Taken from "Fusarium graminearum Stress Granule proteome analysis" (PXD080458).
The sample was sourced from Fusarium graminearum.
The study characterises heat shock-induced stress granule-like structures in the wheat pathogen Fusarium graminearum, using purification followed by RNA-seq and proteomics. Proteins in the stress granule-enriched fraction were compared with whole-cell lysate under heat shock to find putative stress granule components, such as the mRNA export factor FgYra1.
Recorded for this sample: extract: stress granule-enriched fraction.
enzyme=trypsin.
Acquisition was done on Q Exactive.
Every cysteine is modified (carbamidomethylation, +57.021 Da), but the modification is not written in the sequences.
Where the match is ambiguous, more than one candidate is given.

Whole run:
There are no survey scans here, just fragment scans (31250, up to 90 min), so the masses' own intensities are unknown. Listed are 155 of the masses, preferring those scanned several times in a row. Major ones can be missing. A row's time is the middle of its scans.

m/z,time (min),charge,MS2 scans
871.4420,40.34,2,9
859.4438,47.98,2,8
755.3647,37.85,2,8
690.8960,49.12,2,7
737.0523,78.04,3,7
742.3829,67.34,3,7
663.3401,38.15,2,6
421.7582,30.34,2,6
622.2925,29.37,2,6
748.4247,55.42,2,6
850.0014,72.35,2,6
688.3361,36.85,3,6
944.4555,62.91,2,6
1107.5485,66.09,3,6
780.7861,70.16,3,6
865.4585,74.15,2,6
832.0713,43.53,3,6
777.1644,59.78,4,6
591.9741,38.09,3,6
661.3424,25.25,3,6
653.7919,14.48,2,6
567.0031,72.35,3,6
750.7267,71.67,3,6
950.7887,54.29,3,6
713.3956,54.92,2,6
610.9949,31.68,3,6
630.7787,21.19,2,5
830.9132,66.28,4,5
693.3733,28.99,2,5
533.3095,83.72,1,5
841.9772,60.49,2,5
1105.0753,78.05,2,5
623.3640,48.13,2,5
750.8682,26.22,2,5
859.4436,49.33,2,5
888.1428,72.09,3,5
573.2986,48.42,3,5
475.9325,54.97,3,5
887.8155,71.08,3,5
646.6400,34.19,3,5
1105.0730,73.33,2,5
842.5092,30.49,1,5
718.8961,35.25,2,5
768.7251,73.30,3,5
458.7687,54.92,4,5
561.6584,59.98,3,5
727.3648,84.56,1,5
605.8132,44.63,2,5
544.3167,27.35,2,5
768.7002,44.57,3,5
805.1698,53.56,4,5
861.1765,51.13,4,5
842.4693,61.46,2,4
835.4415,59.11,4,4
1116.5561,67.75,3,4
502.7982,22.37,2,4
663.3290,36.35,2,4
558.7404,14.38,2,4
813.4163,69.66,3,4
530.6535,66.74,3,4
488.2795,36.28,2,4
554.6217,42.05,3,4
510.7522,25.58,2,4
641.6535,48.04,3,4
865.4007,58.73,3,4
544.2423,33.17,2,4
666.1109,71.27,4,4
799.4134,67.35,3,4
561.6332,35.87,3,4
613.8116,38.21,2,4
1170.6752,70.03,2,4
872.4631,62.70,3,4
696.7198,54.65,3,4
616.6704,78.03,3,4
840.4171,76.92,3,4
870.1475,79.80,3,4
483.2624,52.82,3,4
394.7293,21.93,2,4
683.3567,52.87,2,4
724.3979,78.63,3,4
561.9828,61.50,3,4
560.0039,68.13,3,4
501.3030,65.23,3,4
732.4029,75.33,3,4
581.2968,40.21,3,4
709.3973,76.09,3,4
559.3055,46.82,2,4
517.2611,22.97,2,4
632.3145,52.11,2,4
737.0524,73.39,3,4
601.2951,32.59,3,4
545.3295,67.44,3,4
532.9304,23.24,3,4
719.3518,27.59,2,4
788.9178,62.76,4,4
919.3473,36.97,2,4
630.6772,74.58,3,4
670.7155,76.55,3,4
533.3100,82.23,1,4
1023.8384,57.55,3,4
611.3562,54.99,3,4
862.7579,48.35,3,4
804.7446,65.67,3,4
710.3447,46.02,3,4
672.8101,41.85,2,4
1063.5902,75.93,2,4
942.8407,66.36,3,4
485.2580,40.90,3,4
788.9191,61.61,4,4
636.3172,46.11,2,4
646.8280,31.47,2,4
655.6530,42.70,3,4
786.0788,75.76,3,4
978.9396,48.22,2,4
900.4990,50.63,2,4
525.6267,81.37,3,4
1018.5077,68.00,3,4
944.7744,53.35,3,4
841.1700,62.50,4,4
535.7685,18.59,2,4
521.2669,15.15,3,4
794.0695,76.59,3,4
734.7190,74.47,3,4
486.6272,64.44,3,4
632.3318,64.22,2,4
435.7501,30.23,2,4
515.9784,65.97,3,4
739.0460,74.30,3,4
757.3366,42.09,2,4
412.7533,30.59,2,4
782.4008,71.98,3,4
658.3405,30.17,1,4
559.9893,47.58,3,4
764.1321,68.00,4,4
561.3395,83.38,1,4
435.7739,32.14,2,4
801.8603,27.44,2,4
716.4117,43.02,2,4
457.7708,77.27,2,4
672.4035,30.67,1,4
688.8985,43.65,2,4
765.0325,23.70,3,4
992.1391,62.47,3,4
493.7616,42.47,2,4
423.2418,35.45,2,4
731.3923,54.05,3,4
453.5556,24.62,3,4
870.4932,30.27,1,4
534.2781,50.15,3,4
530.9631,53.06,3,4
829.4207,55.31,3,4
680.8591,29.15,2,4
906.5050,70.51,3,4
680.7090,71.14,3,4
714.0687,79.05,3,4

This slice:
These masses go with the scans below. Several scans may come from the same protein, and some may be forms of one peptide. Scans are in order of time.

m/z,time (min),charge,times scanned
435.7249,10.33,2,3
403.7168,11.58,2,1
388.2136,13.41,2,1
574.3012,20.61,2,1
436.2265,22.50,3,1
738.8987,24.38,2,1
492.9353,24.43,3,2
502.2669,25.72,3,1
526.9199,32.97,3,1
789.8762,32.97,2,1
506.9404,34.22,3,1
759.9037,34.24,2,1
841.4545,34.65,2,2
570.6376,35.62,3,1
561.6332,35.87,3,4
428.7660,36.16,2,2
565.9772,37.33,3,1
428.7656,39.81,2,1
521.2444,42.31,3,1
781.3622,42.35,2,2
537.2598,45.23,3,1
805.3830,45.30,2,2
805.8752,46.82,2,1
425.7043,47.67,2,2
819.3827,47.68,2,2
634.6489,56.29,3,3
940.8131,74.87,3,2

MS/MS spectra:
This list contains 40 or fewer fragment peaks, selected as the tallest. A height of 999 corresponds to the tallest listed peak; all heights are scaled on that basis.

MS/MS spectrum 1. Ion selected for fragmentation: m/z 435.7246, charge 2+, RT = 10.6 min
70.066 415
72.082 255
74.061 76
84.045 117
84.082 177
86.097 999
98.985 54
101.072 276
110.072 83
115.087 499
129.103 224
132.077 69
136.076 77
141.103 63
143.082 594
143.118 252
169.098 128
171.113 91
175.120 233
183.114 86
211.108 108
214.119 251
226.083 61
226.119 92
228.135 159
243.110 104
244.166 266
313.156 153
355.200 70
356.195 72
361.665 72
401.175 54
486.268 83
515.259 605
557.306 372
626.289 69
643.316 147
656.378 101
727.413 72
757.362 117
Interpreted peaks: y1 +R at 175.120 | y4 +PQD at 515.259 | y5 +Q at 643.316 | y6 +N at 757.362 | b2 +IN at 228.135 | b3 +Q at 356.195 | y3-NH3 at 401.175 | y5-NH3 at 626.289 | y5-H2O(2+) at 313.156 | b2-NH3 at 211.108 | QP internal at 226.119 | NQ internal at 243.110 | immonium P at 70.066 | immonium Q-NH3 at 84.045 | immonium L/I at 86.097 | immonium Q at 101.072
Candidate: INQPQDR
Confidence: 0.99

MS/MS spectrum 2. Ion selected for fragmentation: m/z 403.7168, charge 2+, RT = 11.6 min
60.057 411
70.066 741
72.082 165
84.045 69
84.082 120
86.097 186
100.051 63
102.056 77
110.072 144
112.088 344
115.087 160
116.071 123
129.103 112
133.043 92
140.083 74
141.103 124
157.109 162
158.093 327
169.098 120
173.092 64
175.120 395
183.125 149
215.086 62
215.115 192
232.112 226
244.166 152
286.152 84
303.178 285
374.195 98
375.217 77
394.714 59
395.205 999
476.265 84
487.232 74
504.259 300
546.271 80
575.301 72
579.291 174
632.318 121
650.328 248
Interpreted peaks: y1 +R at 175.120 | y3 +AG at 303.178 | y5 +FE at 579.291 | y6 +A at 650.328 | b3 +RAF at 375.217 | b4 +E at 504.259 | b5 +A at 575.301 | b6 +G at 632.318 | y1-H2O at 157.109 | y1-NH3 at 158.093 | y2-NH3 at 215.115 | y3-NH3 at 286.152 | b4-NH3 at 487.232 | a4 at 476.265 | precursor-H2O(2+) at 394.714 | precursor-NH3(2+) at 395.205 | immonium E-H2O at 84.045 | immonium E at 102.056 | immonium R-NH3 at 112.088
Candidate: RAFEAGR
Confidence: 0.99

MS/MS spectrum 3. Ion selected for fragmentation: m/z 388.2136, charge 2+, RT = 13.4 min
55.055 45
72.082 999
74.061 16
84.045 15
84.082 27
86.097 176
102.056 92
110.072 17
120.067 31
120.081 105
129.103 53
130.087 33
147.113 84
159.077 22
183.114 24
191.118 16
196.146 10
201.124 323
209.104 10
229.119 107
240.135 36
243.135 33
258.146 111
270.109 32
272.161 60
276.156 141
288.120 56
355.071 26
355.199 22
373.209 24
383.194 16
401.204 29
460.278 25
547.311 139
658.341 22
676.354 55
Interpreted peaks: y1 +K at 147.113 | y2 +E at 276.156 | y4 +AI at 460.278 | y5 +S at 547.311 | y6 +E at 676.354 | b2 +VE at 229.119 | y1-H2O at 129.103 | y1-NH3 at 130.087 | y2-H2O at 258.146 | y6-H2O at 658.341 | a2 at 201.124 | SA internal at 159.077 | IE internal at 243.135 | ESA-H2O internal at 270.109 | SAI internal at 272.161 | ESA internal at 288.120 | ESAI internal at 401.204 | immonium V at 72.082 | immonium E-H2O at 84.045 | immonium K-NH3 at 84.082 | immonium L/I at 86.097 | immonium E at 102.056
Candidate: VESAIEK
Confidence: 0.99

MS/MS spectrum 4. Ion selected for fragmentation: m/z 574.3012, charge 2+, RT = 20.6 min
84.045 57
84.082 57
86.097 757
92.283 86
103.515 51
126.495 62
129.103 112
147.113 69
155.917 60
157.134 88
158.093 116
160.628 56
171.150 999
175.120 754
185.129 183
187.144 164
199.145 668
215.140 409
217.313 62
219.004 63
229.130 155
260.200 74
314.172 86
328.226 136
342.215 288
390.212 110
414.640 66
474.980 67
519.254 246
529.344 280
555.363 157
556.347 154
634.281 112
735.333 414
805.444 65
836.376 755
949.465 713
Interpreted peaks: y1 +R at 175.120 | y3 +SQ at 390.212 | y4 +E at 519.254 | y5 +D at 634.281 | y6 +T at 735.333 | y7 +T at 836.376 | y8 +I at 949.465 | b2 +VV at 199.145 | y1-NH3 at 158.093 | a2 at 171.150 | IT-CO internal at 187.144 | IT internal at 215.140 | immonium E-H2O at 84.045 | immonium L/I at 86.097
Candidate: VVITTDESQR
Confidence: 0.99

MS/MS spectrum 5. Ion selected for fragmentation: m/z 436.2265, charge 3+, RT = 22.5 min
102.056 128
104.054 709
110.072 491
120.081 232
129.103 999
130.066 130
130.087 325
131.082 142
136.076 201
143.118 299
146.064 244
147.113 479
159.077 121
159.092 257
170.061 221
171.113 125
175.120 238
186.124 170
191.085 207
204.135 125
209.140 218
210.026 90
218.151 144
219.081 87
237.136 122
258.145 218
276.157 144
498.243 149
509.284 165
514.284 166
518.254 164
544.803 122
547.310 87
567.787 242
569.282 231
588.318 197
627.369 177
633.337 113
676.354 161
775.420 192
Compared with scan 3, this peptide measures about 531.25 Da heavier. Recurring here: scan 3's y1, y2, y5 and y6.
Interpreted peaks: y1 +K at 147.113 | y2 +E at 276.157 | y5 +SAI at 547.310 | y6 +E at 676.354 | y7 +V at 775.420 | y10(2+) +GGK at 509.284 | y11(2+) +A at 544.803 | y12(2+) +S at 588.318 | b2 +MS at 219.081 | y1-H2O at 129.103 | y1-NH3 at 130.087 | y2-H2O at 258.145 | a2 at 191.085 | immonium E at 102.056 | immonium M at 104.054
Candidate: MSAGGKVESAIEK
Confidence: 0.99
Further peaks fit a co-eluting peptide: M(+15.99)RPILLAGHER [z=3] - y1 at 175.120 | y4 at 498.243 | b4 at 514.284 | y5 at 569.282 | b5 at 627.369

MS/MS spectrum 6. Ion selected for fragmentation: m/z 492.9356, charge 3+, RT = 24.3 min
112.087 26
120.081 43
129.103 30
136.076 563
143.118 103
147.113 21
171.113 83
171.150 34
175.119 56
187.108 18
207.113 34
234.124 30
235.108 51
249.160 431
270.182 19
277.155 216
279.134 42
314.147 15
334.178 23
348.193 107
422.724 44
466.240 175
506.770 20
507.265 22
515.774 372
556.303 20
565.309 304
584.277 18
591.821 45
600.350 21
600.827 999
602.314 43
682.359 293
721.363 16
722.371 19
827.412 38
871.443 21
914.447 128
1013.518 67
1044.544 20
Interpreted peaks: y1 +R at 175.119 | y8(2+) at 422.724 | y9(2+) +S at 466.240 | y10(2+) +V at 515.774 | y11(2+) +V at 565.309 | y12(2+) +A at 600.827 | y13(2+) +Y at 682.359 | b2 +LY at 277.155 | b3 +A at 348.193 | y6-NH3 at 584.277 | y8-NH3 at 827.412 | y9-NH3 at 914.447 | y10-NH3 at 1013.518 | y10-H2O(2+) at 506.770 | y11-H2O(2+) at 556.303 | y12-H2O(2+) at 591.821 | a2 at 249.160 | AV-CO internal at 143.118 | AV internal at 171.113 | VS internal at 187.108 | YA-CO internal at 207.113 | YA internal at 235.108 | AVV internal at 270.182 | YAV internal at 334.178 | immonium R-NH3 at 112.087 | immonium Y at 136.076
Candidate: LYAVVSSRPGQSGR
Confidence: 0.99

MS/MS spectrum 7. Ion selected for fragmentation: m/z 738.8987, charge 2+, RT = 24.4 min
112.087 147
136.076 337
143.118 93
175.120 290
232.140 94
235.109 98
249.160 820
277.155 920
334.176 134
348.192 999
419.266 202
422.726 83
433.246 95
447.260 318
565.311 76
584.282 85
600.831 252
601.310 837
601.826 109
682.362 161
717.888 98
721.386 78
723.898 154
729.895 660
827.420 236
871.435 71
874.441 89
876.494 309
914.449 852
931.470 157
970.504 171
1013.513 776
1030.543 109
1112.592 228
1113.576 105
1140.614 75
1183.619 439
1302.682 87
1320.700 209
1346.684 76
Same neutral mass as scan 6, at another charge and at about the same time. The peaks in common include scan 6's b2, b3, y1, y8(2+), y11(2+), y12(2+) and y13(2+).
Interpreted peaks: y1 +R at 175.120 | y2 +G at 232.140 | y6 at 601.310 | y8(2+) +SR at 422.726 | y9 +S at 931.470 | y10 +V at 1030.543 | y11(2+) +V at 565.311 | y12(2+) +A at 600.831 | y13(2+) +Y at 682.362 | b2 +LY at 277.155 | b3 +A at 348.192 | b4 +V at 447.260 | b8 at 876.494 | b13 at 1302.682 | y6-NH3 at 584.282 | y8-NH3 at 827.420 | y9-NH3 at 914.449 | y10-NH3 at 1013.513 | y11-NH3 at 1112.592 | y12-NH3 at 1183.619 | y13-NH3 at 1346.684 | b11-H2O at 1140.614 | a2 at 249.160 | a4 at 419.266 | precursor-H2O(2+) at 729.895 | YA internal at 235.109 | YAV internal at 334.176 | YAVV internal at 433.246 | immonium R-NH3 at 112.087 | immonium Y at 136.076
Candidate: LYAVVSSRPGQSGR
Confidence: 0.99

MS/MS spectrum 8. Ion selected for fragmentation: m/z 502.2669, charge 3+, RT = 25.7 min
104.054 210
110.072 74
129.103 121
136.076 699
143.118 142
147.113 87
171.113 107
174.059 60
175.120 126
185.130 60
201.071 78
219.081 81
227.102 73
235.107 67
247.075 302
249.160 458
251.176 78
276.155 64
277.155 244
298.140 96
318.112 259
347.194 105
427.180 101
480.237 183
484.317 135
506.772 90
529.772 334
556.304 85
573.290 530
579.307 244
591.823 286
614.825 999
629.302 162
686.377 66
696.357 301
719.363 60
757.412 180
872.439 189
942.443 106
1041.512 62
Relative to scan 6, this peptide measures about 27.99 Da heavier. Shared peaks include that scan's b2 and y1. Shifted by that mass, divided by the ion's charge: that scan's y9(2+) to 480.237, y10(2+) to 529.772, y11(2+) to 579.307, y12(2+) to 614.825, y13(2+) to 696.357.
Interpreted peaks: y1 +R at 175.120 | y6 at 629.302 | y8 +SR at 872.439 | y9(2+) +S at 480.237 | y10(2+) +V at 529.772 | y11(2+) +V at 579.307 | y12(2+) +A at 614.825 | y13(2+) +Y at 696.357 | b2 +LY at 277.155 | y9-NH3 at 942.443 | y10-NH3 at 1041.512 | a2 at 249.160 | AV-CO internal at 143.118 | AV internal at 171.113 | YA internal at 235.107 | immonium Y at 136.076
Candidate: LYAVVSSRPGQS(+27.99)GR
Confidence: 0.80

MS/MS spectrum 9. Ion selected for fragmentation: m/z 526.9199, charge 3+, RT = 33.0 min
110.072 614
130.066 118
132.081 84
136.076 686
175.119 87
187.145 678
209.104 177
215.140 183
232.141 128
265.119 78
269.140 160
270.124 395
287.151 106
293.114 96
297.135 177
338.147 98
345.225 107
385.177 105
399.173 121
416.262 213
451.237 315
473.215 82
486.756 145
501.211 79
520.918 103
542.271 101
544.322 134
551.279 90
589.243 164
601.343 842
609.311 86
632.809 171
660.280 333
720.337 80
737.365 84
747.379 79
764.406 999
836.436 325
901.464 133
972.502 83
Interpreted peaks: y1 +R at 175.119 | y2 +G at 232.141 | y3 +I at 345.225 | y4 +A at 416.262 | y5 +Q at 544.322 | y6 +G at 601.343 | y7 +Y at 764.406 | y8 +H at 901.464 | y8(2+) at 451.237 | y9 +A at 972.502 | y9(2+) at 486.756 | y10(2+) +E at 551.279 | y11(2+) +Y at 632.809 | y7-NH3 at 747.379 | y10-H2O(2+) at 542.271 | b2-H2O at 297.135 | b4-H2O at 589.243 | b5-H2O at 660.280 | b6-H2O(2+) at 399.173 | a2 at 287.151 | precursor-H2O(3+) at 520.918 | AH internal at 209.104 | YE-CO internal at 265.119 | YE internal at 293.114 | EAH internal at 338.147 | YEAH internal at 501.211 | immonium H at 110.072 | immonium Y at 136.076
Candidate: QWYEAHYGQAIGR
Confidence: 0.99

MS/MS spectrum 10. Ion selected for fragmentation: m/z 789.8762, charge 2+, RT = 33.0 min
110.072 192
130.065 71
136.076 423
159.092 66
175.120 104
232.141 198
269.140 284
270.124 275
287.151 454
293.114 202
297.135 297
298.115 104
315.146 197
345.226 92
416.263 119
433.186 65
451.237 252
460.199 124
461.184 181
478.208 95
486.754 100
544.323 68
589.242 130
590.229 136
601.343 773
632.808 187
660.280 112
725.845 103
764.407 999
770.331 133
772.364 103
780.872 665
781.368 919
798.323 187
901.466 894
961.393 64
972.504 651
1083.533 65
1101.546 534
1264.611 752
The same neutral mass as scan 9, in a different charge state and at about the same time. Recurring here: scan 9's y5, y6, y7, y8, y8(2+), y9, y9(2+) and y11(2+).
Interpreted peaks: y1 +R at 175.120 | y2 +G at 232.141 | y3 +I at 345.226 | y4 +A at 416.263 | y5 +Q at 544.323 | y6 +G at 601.343 | y7 +Y at 764.407 | y8 +H at 901.466 | y8(2+) at 451.237 | y9 +A at 972.504 | y9(2+) at 486.754 | y10 +E at 1101.546 | y11 +Y at 1264.611 | y11(2+) at 632.808 | y12(2+) +W at 725.845 | b2 +QW at 315.146 | b3 +Y at 478.208 | y10-H2O at 1083.533 | b2-H2O at 297.135 | b3-H2O at 460.199 | b3-NH3 at 461.184 | b4-H2O at 589.242 | b4-NH3 at 590.229 | b5-H2O at 660.280 | b6-NH3 at 798.323 | b7-NH3 at 961.393 | a2 at 287.151 | precursor-H2O(2+) at 780.872 | precursor-NH3(2+) at 781.368 | YE internal at 293.114 | immonium H at 110.072 | immonium Y at 136.076 | immonium W at 159.092
Candidate: QWYEAHYGQAIGR
Confidence: 0.99

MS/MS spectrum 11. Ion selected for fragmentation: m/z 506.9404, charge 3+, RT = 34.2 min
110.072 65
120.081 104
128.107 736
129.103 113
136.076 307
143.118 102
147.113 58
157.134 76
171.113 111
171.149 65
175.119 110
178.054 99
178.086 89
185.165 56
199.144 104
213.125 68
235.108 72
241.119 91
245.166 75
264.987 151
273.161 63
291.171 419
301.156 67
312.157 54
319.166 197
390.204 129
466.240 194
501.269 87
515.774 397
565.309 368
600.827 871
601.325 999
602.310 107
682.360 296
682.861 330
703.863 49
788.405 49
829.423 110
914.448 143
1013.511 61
Compared with scan 6, the neutral mass is about 42.01 Da heavier. Shared peaks include that scan's y1, y9(2+), y10(2+), y11(2+) and y13(2+). Moved by the same mass: scan 6's b2 to 319.166, b3 to 390.204.
Interpreted peaks: y1 +R at 175.119 | y6(2+) at 301.156 | y9(2+) +SSR at 466.240 | y10(2+) +V at 515.774 | y11(2+) +V at 565.309 | y13(2+) +YA at 682.360 | b2 +(+42.01)-LY at 319.166 | b3 +A at 390.204 | b11(2+) at 600.827 | y9-NH3 at 914.448 | y10-NH3 at 1013.511 | a1 at 128.107 | a2 at 291.171 | precursor-NH3(3+) at 501.269 | AV-CO internal at 143.118 | AV internal at 171.113 | VV-CO internal at 171.149 | VV internal at 199.144 | YA internal at 235.108 | immonium Y at 136.076 | b11(2+) 13C at 601.325 | y13(2+) 13C at 682.861
Candidate: (+42.01)-LYAVVSSRPGQSGR
Confidence: 0.85

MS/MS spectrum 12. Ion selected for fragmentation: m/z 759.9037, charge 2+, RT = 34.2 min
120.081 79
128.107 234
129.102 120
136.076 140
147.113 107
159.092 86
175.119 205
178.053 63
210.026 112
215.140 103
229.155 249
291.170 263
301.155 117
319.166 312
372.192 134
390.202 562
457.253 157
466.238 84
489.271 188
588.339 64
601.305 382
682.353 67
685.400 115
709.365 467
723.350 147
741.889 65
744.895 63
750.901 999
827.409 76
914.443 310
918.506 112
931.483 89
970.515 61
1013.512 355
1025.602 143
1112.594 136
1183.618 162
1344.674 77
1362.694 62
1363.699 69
The same neutral mass as scan 11, at another charge and at about the same time. Shared peaks include scan 11's b2, b3, y1, y9(2+) and y13(2+).
Interpreted peaks: y1 +R at 175.119 | y6 at 601.305 | y9(2+) +SSR at 466.238 | y13 at 1363.699 | y13(2+) at 682.353 | b2 +(+42.01)-LY at 319.166 | b3 +A at 390.202 | b4 +V at 489.271 | b5 +V at 588.339 | b8 +SSR at 918.506 | y8-NH3 at 827.409 | y9-NH3 at 914.443 | y10-NH3 at 1013.512 | b2-H2O at 301.155 | b3-H2O at 372.192 | b11-NH3 at 1183.618 | a1 at 128.107 | a2 at 291.170 | precursor-H2O(2+) at 750.901 | immonium Y at 136.076
Candidate: (+42.01)-LYAVVSSRPGQSGR
Confidence: 0.90

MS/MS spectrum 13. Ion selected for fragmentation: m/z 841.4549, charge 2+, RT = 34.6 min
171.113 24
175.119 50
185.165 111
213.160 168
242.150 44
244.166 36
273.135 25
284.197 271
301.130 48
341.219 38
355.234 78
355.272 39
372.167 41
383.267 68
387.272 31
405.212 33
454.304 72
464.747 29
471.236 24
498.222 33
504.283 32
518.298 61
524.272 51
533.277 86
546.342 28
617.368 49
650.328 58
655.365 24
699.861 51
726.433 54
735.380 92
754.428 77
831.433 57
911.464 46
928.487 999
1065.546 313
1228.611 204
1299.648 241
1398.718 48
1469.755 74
Interpreted peaks: y1 +R at 175.119 | y3 +LV at 387.272 | y7 at 831.433 | y8 +P at 928.487 | y8(2+) at 464.747 | y9 +H at 1065.546 | y9(2+) at 533.277 | y10 +Y at 1228.611 | y11 +A at 1299.648 | y11(2+) at 650.328 | y12 +V at 1398.718 | y12(2+) at 699.861 | y13 +A at 1469.755 | y13(2+) at 735.380 | b2 +VI at 213.160 | b3 +A at 284.197 | b4 +V at 383.267 | b5 +A at 454.304 | b6 +Y at 617.368 | b7 +H at 754.428 | y8-NH3 at 911.464 | y9-H2O(2+) at 524.272 | a2 at 185.165 | a4 at 355.272 | a7 at 726.433 | AV internal at 171.113 | AVA internal at 242.150 | YH-CO internal at 273.135 | YH internal at 301.130 | IAVA internal at 355.234 | AYH internal at 372.167 | AVAY internal at 405.212 | VAYH internal at 471.236
Candidate: VIAVAYHPSNNELVR
Confidence: 0.99

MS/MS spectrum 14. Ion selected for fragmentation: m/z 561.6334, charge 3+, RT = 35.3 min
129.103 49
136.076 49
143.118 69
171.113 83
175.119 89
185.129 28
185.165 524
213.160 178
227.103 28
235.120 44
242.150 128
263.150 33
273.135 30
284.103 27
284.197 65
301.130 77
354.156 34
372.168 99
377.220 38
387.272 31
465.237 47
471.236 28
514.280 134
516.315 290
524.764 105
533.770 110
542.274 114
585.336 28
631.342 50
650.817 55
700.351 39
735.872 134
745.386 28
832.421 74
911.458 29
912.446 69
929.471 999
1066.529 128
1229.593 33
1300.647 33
Relative to scan 13, the neutral mass is about 0.98 Da heavier. Shared peaks include scan 13's b2, b3, y1 and y3. Moved by the same mass, divided by the ion's charge: scan 13's y7 to 832.421, y8 to 929.471, y8(2+) to 465.237, y9 to 1066.529, y9(2+) to 533.770.
Interpreted peaks: y1 +R at 175.119 | y3 +LV at 387.272 | y4 +E at 516.315 | y5 +N(+0.98) at 631.342 | y6 +N at 745.386 | y7 +S at 832.421 | y8 +P at 929.471 | y8(2+) at 465.237 | y9 +H at 1066.529 | y9(2+) at 533.770 | y10 +Y at 1229.593 | y11(2+) +A at 650.817 | y12(2+) +V at 700.351 | y13(2+) +A at 735.872 | b2 +VI at 213.160 | b3 +A at 284.197 | y8-H2O at 911.458 | y8-NH3 at 912.446 | y9-H2O(2+) at 524.764 | a2 at 185.165 | AV-CO internal at 143.118 | AV internal at 171.113 | IA internal at 185.129 | HP internal at 235.120 | AVA internal at 242.150 | YH-CO internal at 273.135 | YH internal at 301.130 | AYH internal at 372.168 | VAYH internal at 471.236 | immonium Y at 136.076
Candidate: VIAVAYHPSNN(+0.98)ELVR
Confidence: 0.98

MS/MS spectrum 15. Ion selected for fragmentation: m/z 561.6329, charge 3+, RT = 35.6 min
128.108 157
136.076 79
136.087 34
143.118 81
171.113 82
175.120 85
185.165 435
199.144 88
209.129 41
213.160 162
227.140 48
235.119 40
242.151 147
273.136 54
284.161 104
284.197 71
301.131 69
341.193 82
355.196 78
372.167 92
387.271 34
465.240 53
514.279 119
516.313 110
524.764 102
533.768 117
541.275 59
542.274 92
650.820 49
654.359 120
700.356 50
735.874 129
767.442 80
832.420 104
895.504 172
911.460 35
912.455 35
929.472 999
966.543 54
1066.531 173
The same precursor as scan 14 and at about the same time. The peaks in common include that scan's y7, y8, y8(2+), y9, y9(2+), y11(2+), y12(2+) and y13(2+).
Interpreted peaks: y1 +R at 175.120 | y3 +LV at 387.271 | y4 +E at 516.313 | y7 +SNN(+0.98) at 832.420 | y8 +P at 929.472 | y8(2+) at 465.240 | y9 +H at 1066.531 | y9(2+) at 533.768 | y11(2+) +AY at 650.820 | y12(2+) +V at 700.356 | y13(2+) +A at 735.874 | b2 +VI at 213.160 | b3 +A at 284.197 | y8-H2O at 911.460 | y8-NH3 at 912.455 | y9-H2O(2+) at 524.764 | a2 at 185.165 | AV-CO internal at 143.118 | AV internal at 171.113 | HP internal at 235.119 | AVA internal at 242.151 | YH-CO internal at 273.136 | YH internal at 301.131 | AYH internal at 372.167 | immonium Y at 136.076
Candidate: VIAVAYHPSNN(+0.98)ELVR
Confidence: 0.70
Alternatives: VIAVAYHPSN(+0.98)NELVR (0.25)
Same sequence; the site is what is uncertain.

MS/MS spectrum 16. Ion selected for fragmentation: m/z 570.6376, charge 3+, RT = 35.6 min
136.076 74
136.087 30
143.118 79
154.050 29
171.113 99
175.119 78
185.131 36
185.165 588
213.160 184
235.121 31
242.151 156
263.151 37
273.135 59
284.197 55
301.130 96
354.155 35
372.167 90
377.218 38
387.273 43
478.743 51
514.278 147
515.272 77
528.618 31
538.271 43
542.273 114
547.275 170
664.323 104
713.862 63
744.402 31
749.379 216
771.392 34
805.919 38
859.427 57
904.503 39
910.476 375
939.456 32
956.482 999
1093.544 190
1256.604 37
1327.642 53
Against scan 13, the neutral mass is about 28.00 Da heavier. The peaks in common include scan 13's b2, b3, y1 and y3. Moved by the same mass, divided by the ion's charge: scan 13's y7 to 859.427, y8 to 956.482, y8(2+) to 478.743, y9 to 1093.544, y9(2+) to 547.275.
Interpreted peaks: y1 +R at 175.119 | y3 +LV at 387.273 | y6 +NNE at 744.402 | y7 +S(+27.99) at 859.427 | y8 +P at 956.482 | y8(2+) at 478.743 | y9 +H at 1093.544 | y9(2+) at 547.275 | y10 +Y at 1256.604 | y11 +A at 1327.642 | y11(2+) at 664.323 | y12(2+) +V at 713.862 | y13(2+) +A at 749.379 | y14(2+) +I at 805.919 | b2 +VI at 213.160 | b3 +A at 284.197 | y8-NH3 at 939.456 | y9-H2O(2+) at 538.271 | a2 at 185.165 | AV-CO internal at 143.118 | AV internal at 171.113 | IA internal at 185.131 | HP internal at 235.121 | AVA internal at 242.151 | YH-CO internal at 273.135 | YH internal at 301.130 | AYH internal at 372.167 | immonium Y at 136.076
Candidate: VIAVAYHPS(+27.99)NNELVR
Confidence: 0.90

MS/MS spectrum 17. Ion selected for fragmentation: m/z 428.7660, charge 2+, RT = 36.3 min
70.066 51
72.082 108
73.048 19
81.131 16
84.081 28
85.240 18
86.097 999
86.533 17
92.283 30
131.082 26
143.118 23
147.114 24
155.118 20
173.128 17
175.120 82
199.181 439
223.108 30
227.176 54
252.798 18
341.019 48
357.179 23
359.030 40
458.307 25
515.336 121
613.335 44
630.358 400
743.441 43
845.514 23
Interpreted peaks: y1 +R at 175.120 | y4 +IVQ at 515.336 | y5 +D at 630.358 | y6 +I at 743.441 | b2 +II at 227.176 | y5-NH3 at 613.335 | a2 at 199.181 | immonium V at 72.082 | immonium L/I at 86.097
Candidate: IIDIVQR
Confidence: 0.75

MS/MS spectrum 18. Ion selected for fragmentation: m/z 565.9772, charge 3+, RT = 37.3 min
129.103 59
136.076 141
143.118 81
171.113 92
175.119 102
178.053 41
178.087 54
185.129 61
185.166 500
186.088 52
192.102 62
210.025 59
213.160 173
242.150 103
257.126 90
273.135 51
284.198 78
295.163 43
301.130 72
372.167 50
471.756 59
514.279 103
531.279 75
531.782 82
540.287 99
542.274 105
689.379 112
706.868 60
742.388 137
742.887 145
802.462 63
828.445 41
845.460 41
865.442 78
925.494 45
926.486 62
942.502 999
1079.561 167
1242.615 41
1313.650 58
Against scan 13, the neutral mass is about 14.01 Da heavier. Recurring here: that scan's b2, b3 and y1. Shifted by that mass, divided by the ion's charge: that scan's y8 to 942.502, y8(2+) to 471.756, y9 to 1079.561, y9(2+) to 540.287, y10 to 1242.615.
Interpreted peaks: y1 +R at 175.119 | y8 at 942.502 | y8(2+) at 471.756 | y9 +H at 1079.561 | y9(2+) at 540.287 | y10 +Y at 1242.615 | y11 +A at 1313.650 | y12(2+) +V at 706.868 | y13(2+) +A at 742.388 | b2 +VI at 213.160 | b3 +A at 284.198 | y9-H2O(2+) at 531.279 | a2 at 185.166 | AV-CO internal at 143.118 | AV internal at 171.113 | IA internal at 185.129 | AVA internal at 242.150 | YH-CO internal at 273.135 | YH internal at 301.130 | AYH internal at 372.167 | immonium Y at 136.076 | y9-H2O(2+) 13C at 531.782 | y13(2+) 13C at 742.887
Candidate: VIAVAYHPSNNE(+14.02)LVR
Confidence: 0.80

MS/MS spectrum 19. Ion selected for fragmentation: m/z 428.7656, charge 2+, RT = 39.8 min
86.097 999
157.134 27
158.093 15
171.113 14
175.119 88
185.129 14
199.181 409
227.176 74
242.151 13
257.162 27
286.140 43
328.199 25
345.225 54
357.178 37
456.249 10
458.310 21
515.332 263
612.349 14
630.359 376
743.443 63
Interpreted peaks: y1 +R at 175.119 | y4 +IVQ at 515.332 | y5 +D at 630.359 | y6 +I at 743.443 | b2 +II at 227.176 | y1-NH3 at 158.093 | y5-H2O at 612.349 | a2 at 199.181 | DIVQ internal at 456.249 | immonium L/I at 86.097
Candidate: IIDIVQR
Confidence: 0.85

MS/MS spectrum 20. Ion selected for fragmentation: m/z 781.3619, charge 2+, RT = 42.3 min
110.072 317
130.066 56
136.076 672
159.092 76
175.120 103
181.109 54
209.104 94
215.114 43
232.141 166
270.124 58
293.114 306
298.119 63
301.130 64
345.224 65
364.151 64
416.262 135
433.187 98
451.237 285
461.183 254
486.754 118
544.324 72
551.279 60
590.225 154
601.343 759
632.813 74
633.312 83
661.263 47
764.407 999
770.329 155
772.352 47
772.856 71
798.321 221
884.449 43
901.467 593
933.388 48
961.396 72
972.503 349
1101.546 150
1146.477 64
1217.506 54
Relative to scan 10, the neutral mass is about 17.03 Da lighter. The peaks in common include scan 10's y6, y7, y8, y8(2+), y9, y9(2+), y10 and y11(2+). Shifted by that mass: that scan's b2 to 298.119, b3 to 461.183.
Interpreted peaks: y1 +R at 175.120 | y2 +G at 232.141 | y3 +I at 345.224 | y4 +A at 416.262 | y5 +Q at 544.324 | y6 +G at 601.343 | y7 +Y at 764.407 | y8 +H at 901.467 | y8(2+) at 451.237 | y9 +A at 972.503 | y9(2+) at 486.754 | y10 +E at 1101.546 | y10(2+) at 551.279 | y11(2+) +Y at 632.813 | b2 +(-17.03)-QW at 298.119 | b3 +Y at 461.183 | b4 +E at 590.225 | b5 +A at 661.263 | b6 +H at 798.321 | b9 +YGQ at 1146.477 | b10 +A at 1217.506 | y2-NH3 at 215.114 | a2 at 270.124 | a3 at 433.187 | a6 at 770.329 | precursor-H2O(2+) at 772.352 | precursor-NH3(2+) at 772.856 | AH-CO internal at 181.109 | AH internal at 209.104 | YE internal at 293.114 | HY internal at 301.130 | YEA internal at 364.151 | immonium H at 110.072 | immonium Y at 136.076 | immonium W at 159.092 | y11(2+) 13C at 633.312
Candidate: (-17.03)-QWYEAHYGQAIGR
Confidence: 0.99

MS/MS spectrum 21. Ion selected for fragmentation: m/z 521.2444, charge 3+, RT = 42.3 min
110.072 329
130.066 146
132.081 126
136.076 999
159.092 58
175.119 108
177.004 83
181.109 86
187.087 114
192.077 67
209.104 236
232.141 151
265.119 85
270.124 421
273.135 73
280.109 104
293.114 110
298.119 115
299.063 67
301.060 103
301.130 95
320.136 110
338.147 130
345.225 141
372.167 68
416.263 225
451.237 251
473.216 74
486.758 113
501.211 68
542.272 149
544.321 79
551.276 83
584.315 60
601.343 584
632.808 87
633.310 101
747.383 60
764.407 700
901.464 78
Same neutral mass as scan 20, at another charge and at about the same time. Shared peaks include scan 20's y5, y6, y7, y8, y8(2+), y9(2+), y10(2+) and y11(2+).
Interpreted peaks: y1 +R at 175.119 | y2 +G at 232.141 | y3 +I at 345.225 | y4 +A at 416.263 | y5 +Q at 544.321 | y6 +G at 601.343 | y7 +Y at 764.407 | y8 +H at 901.464 | y8(2+) at 451.237 | y9(2+) +A at 486.758 | y10(2+) +E at 551.276 | y11(2+) +Y at 632.808 | b2 +(-17.03)-QW at 298.119 | y6-NH3 at 584.315 | y7-NH3 at 747.383 | y10-H2O(2+) at 542.272 | b2-H2O at 280.109 | a2 at 270.124 | AH-CO internal at 181.109 | AH internal at 209.104 | YE-CO internal at 265.119 | HY-CO internal at 273.135 | YE internal at 293.114 | HY internal at 301.130 | EAH-H2O internal at 320.136 | EAH internal at 338.147 | AHY internal at 372.167 | YEAH internal at 501.211 | immonium H at 110.072 | immonium Y at 136.076 | immonium W at 159.092 | y11(2+) 13C at 633.310
Candidate: (-17.03)-QWYEAHYGQAIGR
Confidence: 0.99

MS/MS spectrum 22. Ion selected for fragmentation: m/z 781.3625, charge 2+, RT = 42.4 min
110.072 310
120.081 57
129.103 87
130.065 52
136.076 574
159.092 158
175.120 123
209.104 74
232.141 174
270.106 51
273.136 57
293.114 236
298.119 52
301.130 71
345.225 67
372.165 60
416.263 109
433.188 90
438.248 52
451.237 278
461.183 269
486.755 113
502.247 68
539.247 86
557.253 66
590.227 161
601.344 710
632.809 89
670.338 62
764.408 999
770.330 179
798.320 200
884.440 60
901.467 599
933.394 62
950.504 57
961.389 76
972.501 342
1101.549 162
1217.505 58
The same neutral mass as scan 21, at another charge and at about the same time. Shared peaks include scan 21's y3, y4, y6, y7, y8, y8(2+), y9(2+) and y11(2+).
Interpreted peaks: y1 +R at 175.120 | y2 +G at 232.141 | y3 +I at 345.225 | y4 +A at 416.263 | y6 +GQ at 601.344 | y7 +Y at 764.408 | y8 +H at 901.467 | y8(2+) at 451.237 | y9 +A at 972.501 | y9(2+) at 486.755 | y10 +E at 1101.549 | y11(2+) +Y at 632.809 | b2 +(-17.03)-QW at 298.119 | b3 +Y at 461.183 | b4 +E at 590.227 | b6 +AH at 798.320 | b7 +Y at 961.389 | b10 +GQA at 1217.505 | y8-NH3 at 884.440 | a3 at 433.188 | a6 at 770.330 | a7 at 933.394 | AH internal at 209.104 | HY-CO internal at 273.136 | YE internal at 293.114 | HY internal at 301.130 | AHY internal at 372.165 | immonium H at 110.072 | immonium Y at 136.076 | immonium W at 159.092
Candidate: (-17.03)-QWYEAHYGQAIGR
Confidence: 0.99

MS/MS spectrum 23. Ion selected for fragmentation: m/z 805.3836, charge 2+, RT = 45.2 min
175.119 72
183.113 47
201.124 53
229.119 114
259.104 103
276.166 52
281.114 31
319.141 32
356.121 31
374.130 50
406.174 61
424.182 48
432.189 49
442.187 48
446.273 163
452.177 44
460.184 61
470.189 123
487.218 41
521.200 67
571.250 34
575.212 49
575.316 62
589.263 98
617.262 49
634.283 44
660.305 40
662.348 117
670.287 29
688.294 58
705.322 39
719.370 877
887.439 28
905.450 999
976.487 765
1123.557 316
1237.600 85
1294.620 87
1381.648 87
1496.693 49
Interpreted peaks: y1 +R at 175.119 | y2 +T at 276.166 | y4 +GL at 446.273 | y5 +E at 575.316 | y6 +S at 662.348 | y7 +G at 719.370 | y8 +W at 905.450 | y9 +A at 976.487 | y10 +F at 1123.557 | y11 +N at 1237.600 | y12 +G at 1294.620 | y13 +S at 1381.648 | y14 +D at 1496.693 | b2 +LD at 229.119 | b5 +SGN at 487.218 | b6 +F at 634.283 | b7 +A at 705.322 | y8-H2O at 887.439 | b5-NH3 at 470.189 | b6-NH3 at 617.262 | b7-NH3 at 688.294 | a2 at 201.124 | SGN internal at 259.104 | GNF internal at 319.141 | DSGN internal at 374.130 | SGNF internal at 406.174 | WGSE internal at 460.184
Candidate: LDSGNFAWGSEGLTR
Confidence: 0.99

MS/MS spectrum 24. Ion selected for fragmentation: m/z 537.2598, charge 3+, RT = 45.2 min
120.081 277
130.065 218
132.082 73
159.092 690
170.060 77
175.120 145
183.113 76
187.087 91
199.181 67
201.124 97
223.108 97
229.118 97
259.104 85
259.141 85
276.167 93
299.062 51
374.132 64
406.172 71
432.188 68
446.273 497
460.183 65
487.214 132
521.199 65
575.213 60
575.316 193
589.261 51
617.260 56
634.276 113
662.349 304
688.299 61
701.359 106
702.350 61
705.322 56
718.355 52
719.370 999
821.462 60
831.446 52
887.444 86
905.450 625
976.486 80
Same neutral mass as scan 23, at another charge and at about the same time. Shared peaks include scan 23's y1, y2, y4, y5, y6, y7, y8 and y9.
Interpreted peaks: y1 +R at 175.120 | y2 +T at 276.167 | y4 +GL at 446.273 | y5 +E at 575.316 | y6 +S at 662.349 | y7 +G at 719.370 | y8 +W at 905.450 | y9 +A at 976.486 | b2 +LD at 229.118 | b5 +SGN at 487.214 | b7 +FA at 705.322 | y2-NH3 at 259.141 | y7-H2O at 701.359 | y8-H2O at 887.444 | b6-NH3 at 617.260 | b7-NH3 at 688.299 | a2 at 201.124 | SGN internal at 259.104 | DSGN internal at 374.132 | SGNF internal at 406.172 | WGSE internal at 460.183 | immonium F at 120.081 | immonium W at 159.092
Candidate: LDSGNFAWGSEGLTR
Confidence: 0.99

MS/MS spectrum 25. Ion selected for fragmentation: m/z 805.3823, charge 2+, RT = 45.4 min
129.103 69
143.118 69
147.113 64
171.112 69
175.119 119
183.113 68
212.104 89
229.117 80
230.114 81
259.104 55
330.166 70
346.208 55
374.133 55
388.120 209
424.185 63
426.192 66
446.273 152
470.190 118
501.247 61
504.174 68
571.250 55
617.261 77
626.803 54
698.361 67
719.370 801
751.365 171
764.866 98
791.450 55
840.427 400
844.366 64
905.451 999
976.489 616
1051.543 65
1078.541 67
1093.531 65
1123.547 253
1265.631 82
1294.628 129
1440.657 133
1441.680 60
The same precursor as scan 23 and at about the same time. Recurring here: that scan's b2, y1, y4, y7, y8, y9, y10 and y12.
Interpreted peaks: y1 +R at 175.119 | y4 +GLT at 446.273 | y7 +GSE at 719.370 | y8 +W at 905.451 | y9 +A at 976.489 | y10 +F at 1123.547 | y12 +GN at 1294.628 | b2 +LD at 229.117 | b5-NH3 at 470.190 | b6-NH3 at 617.261 | GL-CO internal at 143.118 | GL internal at 171.112 | SGN internal at 259.104 | DSGN internal at 374.133
Candidate: LDSGNFAWGSEGLTR
Confidence: 0.99

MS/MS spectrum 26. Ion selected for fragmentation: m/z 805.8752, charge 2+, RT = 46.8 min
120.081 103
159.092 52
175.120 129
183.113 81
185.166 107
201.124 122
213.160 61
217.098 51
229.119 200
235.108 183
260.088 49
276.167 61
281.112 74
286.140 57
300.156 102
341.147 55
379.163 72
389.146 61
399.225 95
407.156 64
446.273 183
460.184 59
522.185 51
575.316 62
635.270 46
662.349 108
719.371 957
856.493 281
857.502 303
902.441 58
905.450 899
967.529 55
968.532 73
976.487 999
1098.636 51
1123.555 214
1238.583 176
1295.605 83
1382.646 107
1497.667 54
Against scan 24, this peptide measures about 0.98 Da heavier. Shared peaks include scan 24's y1, y2, y4, y5, y6, y7, y8 and y9.
Interpreted peaks: y1 +R at 175.120 | y2 +T at 276.167 | y4 +GL at 446.273 | y5 +E at 575.316 | y6 +S at 662.349 | y7 +G at 719.371 | y8 +W at 905.450 | y9 +A at 976.487 | y10 +F at 1123.555 | y11 +N(+0.98) at 1238.583 | y12 +G at 1295.605 | y13 +S at 1382.646 | y14 +D at 1497.667 | b2 +LD at 229.119 | b6 at 635.270 | a2 at 201.124 | DSG internal at 260.088 | EGL internal at 300.156 | SGN(+0.98)F internal at 407.156 | WGSE internal at 460.184 | immonium F at 120.081 | immonium W at 159.092
Candidate: LDSGN(+0.98)FAWGSEGLTR
Confidence: 0.99

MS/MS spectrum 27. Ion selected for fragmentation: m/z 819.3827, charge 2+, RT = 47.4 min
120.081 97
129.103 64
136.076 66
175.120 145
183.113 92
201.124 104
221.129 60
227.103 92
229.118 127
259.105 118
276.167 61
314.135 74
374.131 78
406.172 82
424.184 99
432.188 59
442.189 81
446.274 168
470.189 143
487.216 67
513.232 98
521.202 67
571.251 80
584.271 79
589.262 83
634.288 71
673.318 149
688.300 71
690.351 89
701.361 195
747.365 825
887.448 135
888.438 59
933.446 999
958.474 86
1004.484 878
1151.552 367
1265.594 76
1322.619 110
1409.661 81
Relative to scan 24, this peptide measures about 27.99 Da heavier. Recurring here: scan 24's b2, b5, y1, y2 and y4. Moved by the same mass: that scan's y6 to 690.351, y7 to 747.365, y8 to 933.446, y9 to 1004.484.
Interpreted peaks: y1 +R at 175.120 | y2 +T at 276.167 | y4 +GL at 446.274 | y6 +S(+27.99)E at 690.351 | y7 +G at 747.365 | y8 +W at 933.446 | y9 +A at 1004.484 | y10 +F at 1151.552 | y11 +N at 1265.594 | y12 +G at 1322.619 | y13 +S at 1409.661 | b2 +LD at 229.118 | b5 +SGN at 487.216 | b6 +F at 634.288 | y6-NH3 at 673.318 | b5-NH3 at 470.189 | b7-NH3 at 688.300 | a2 at 201.124 | SGN internal at 259.105 | DSGN internal at 374.131 | SGNF internal at 406.172 | immonium F at 120.081
Candidate: LDSGNFAWGS(+27.99)EGLTR
Confidence: 0.85

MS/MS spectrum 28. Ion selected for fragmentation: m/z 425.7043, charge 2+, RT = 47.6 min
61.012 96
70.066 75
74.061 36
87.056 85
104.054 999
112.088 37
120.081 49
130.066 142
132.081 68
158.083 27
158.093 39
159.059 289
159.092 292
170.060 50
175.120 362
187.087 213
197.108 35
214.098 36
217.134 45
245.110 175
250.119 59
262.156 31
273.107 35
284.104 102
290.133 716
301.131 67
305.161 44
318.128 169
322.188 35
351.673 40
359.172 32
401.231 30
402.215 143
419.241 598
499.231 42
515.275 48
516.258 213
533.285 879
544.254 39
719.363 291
Interpreted peaks: none made
Candidate: unknown

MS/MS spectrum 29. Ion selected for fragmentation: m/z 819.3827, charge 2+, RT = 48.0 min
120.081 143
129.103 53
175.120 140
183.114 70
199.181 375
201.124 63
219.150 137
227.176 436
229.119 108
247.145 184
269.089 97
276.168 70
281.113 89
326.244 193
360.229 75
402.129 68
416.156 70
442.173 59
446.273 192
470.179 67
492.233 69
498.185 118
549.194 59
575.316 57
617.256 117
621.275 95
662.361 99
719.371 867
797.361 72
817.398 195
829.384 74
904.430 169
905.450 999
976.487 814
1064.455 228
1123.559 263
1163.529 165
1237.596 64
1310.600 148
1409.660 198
The same precursor as scan 27. A modification may sit on another residue here, which would move the fragments between the two sites. Shared peaks include scan 27's b2, y1, y2, y4 and y13.
Interpreted peaks: y1 +R at 175.120 | y2 +T at 276.168 | y4 +GL at 446.273 | y5 +E at 575.316 | y7 +GS at 719.371 | y8 +W at 905.450 | y9 +A at 976.487 | y10 +F at 1123.559 | y11 +N at 1237.596 | y13 +S(+27.99)G at 1409.660 | b2 +LD at 229.119 | b5-NH3 at 498.185 | a2 at 201.124 | DS(+27.99)GN internal at 402.129 | immonium F at 120.081
Candidate: LDS(+27.99)GNFAWGSEGLTR
Confidence: 0.90

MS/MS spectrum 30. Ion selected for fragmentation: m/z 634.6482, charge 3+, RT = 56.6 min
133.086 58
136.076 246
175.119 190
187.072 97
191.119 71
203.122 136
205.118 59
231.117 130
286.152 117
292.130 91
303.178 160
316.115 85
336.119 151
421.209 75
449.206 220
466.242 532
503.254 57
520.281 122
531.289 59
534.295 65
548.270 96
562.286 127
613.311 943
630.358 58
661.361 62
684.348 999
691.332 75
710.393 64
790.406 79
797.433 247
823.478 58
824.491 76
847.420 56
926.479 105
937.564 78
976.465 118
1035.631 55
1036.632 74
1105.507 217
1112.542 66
Interpreted peaks: y1 +R at 175.119 | y2 +Q at 303.178 | y3 +Y at 466.242 | y4 +F at 613.311 | y5 +A at 684.348 | y6 +L at 797.433 | y7 +E at 926.479 | y9 +GE at 1112.542 | b5 at 548.270 | b6 +L at 661.361 | b7 +E at 790.406 | b8 +G at 847.420 | b9 +E at 976.465 | b10 +E at 1105.507 | y2-NH3 at 286.152 | a5 at 520.281 | EG internal at 187.072 | YQ internal at 292.130 | EGE internal at 316.115 | DGY internal at 336.119 | DGYI internal at 449.206 | immonium Y at 136.076
Candidate: VDGYILEGEELAFYQR
Confidence: 0.99

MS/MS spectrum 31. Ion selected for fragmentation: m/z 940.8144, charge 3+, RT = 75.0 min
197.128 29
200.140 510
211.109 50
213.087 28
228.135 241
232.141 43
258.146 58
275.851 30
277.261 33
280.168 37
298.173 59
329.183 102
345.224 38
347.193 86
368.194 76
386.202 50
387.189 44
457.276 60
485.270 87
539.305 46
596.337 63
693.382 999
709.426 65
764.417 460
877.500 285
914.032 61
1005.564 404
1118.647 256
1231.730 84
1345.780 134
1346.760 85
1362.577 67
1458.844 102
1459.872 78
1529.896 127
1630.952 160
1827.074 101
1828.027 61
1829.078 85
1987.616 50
Interpreted peaks: y2 +GR at 232.141 | y3 +I at 345.224 | y7 at 764.417 | b3 +SAV at 258.146 | b5 +VQ at 485.270 | a5 at 457.276
Candidate: SAVVQVDAAPFRQWYEAHYGQAIGR as its M+1 isotope
Confidence: 0.40

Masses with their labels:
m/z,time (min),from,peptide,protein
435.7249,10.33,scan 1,INQPQDR,fumarate hydratase (V6RRM0)
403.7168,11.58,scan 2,RAFEAGR,40S ribosomal protein S8 (A0A2H3FSS2)
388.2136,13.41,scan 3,VESAIEK,40S ribosomal protein S8 (A0A2H3FSS2)
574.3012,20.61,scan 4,VVITTDESQR,Acetyl-coenzyme A synthetase (A0A8H3JUK5)
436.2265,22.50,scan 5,MSAGGKVESAIEK,40S ribosomal protein S8 (A0A2H3FSS2)
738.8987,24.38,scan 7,LYAVVSSRPGQSGR,40S ribosomal protein S8 (A0A2H3FSS2)
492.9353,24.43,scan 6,LYAVVSSRPGQSGR,40S ribosomal protein S8 (A0A2H3FSS2)
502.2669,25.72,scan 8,LYAVVSSRPGQS(+27.99)GR (uncertain),"40S ribosomal protein S8 (A0A2H3FSS2), if the peptide is right"
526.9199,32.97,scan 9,QWYEAHYGQAIGR,40S ribosomal protein S8 (A0A2H3FSS2)
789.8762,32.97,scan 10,QWYEAHYGQAIGR,40S ribosomal protein S8 (A0A2H3FSS2)
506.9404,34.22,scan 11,(+42.01)-LYAVVSSRPGQSGR,40S ribosomal protein S8 (A0A2H3FSS2)
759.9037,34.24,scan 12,(+42.01)-LYAVVSSRPGQSGR,40S ribosomal protein S8 (A0A2H3FSS2)
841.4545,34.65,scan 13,VIAVAYHPSNNELVR,40S ribosomal protein S8 (A0A2H3FSS2)
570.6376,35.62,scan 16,VIAVAYHPS(+27.99)NNELVR,40S ribosomal protein S8 (A0A2H3FSS2)
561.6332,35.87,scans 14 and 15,VIAVAYHPSNN(+0.98)ELVR,40S ribosomal protein S8 (A0A2H3FSS2)
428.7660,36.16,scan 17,IIDIVQR (uncertain),"Acetyl-coenzyme A synthetase (A0A8H3JUK5), if the peptide is right"
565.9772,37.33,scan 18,VIAVAYHPSNNE(+14.02)LVR (uncertain),"40S ribosomal protein S8 (A0A2H3FSS2), if the peptide is right"
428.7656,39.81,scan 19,IIDIVQR,Acetyl-coenzyme A synthetase (A0A8H3JUK5)
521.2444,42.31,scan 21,(-17.03)-QWYEAHYGQAIGR,40S ribosomal protein S8 (A0A2H3FSS2)
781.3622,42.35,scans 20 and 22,(-17.03)-QWYEAHYGQAIGR,40S ribosomal protein S8 (A0A2H3FSS2)
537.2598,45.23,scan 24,LDSGNFAWGSEGLTR,40S ribosomal protein S8 (A0A2H3FSS2)
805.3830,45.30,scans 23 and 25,LDSGNFAWGSEGLTR,40S ribosomal protein S8 (A0A2H3FSS2)
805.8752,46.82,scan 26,LDSGN(+0.98)FAWGSEGLTR,40S ribosomal protein S8 (A0A2H3FSS2)
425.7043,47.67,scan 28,no label,-
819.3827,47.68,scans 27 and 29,LDS(+27.99)GNFAWGSEGLTR,40S ribosomal protein S8 (A0A2H3FSS2)
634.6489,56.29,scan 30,VDGYILEGEELAFYQR,40S ribosomal protein S8 (A0A2H3FSS2)
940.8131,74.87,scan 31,SAVVQVDAAPFRQWYEAHYGQAIGR as its M+1 isotope (only a guess),"40S ribosomal protein S8 (A0A2H3FSS2), if the peptide is right"

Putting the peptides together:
- Scans 2, 3, 5, 6, 7, 9, 10, 11, 12, 13, 14, 15, 16, 20, 21, 22, 23, 24, 25, 26, 27, 29 and 30: 8 peptides of 40S ribosomal protein S8 (FUG_LOCUS541995, A0A2H3FSS2, Gibberella zeae). These scans cover residues 25-31, 60-74, 78-92, 111-123, 154-166 and 173-202 of its 206 residues. Scans 8, 18 and 31 may belong here too.
- Scans 4 and 19: 2 peptides of Acetyl-coenzyme A synthetase (MDCFG202_LOCUS63752, A0A8H3JUK5, Gibberella zeae). These scans cover residues 197-206 and 655-661 of its 662 residues. Scan 17 may belong here too.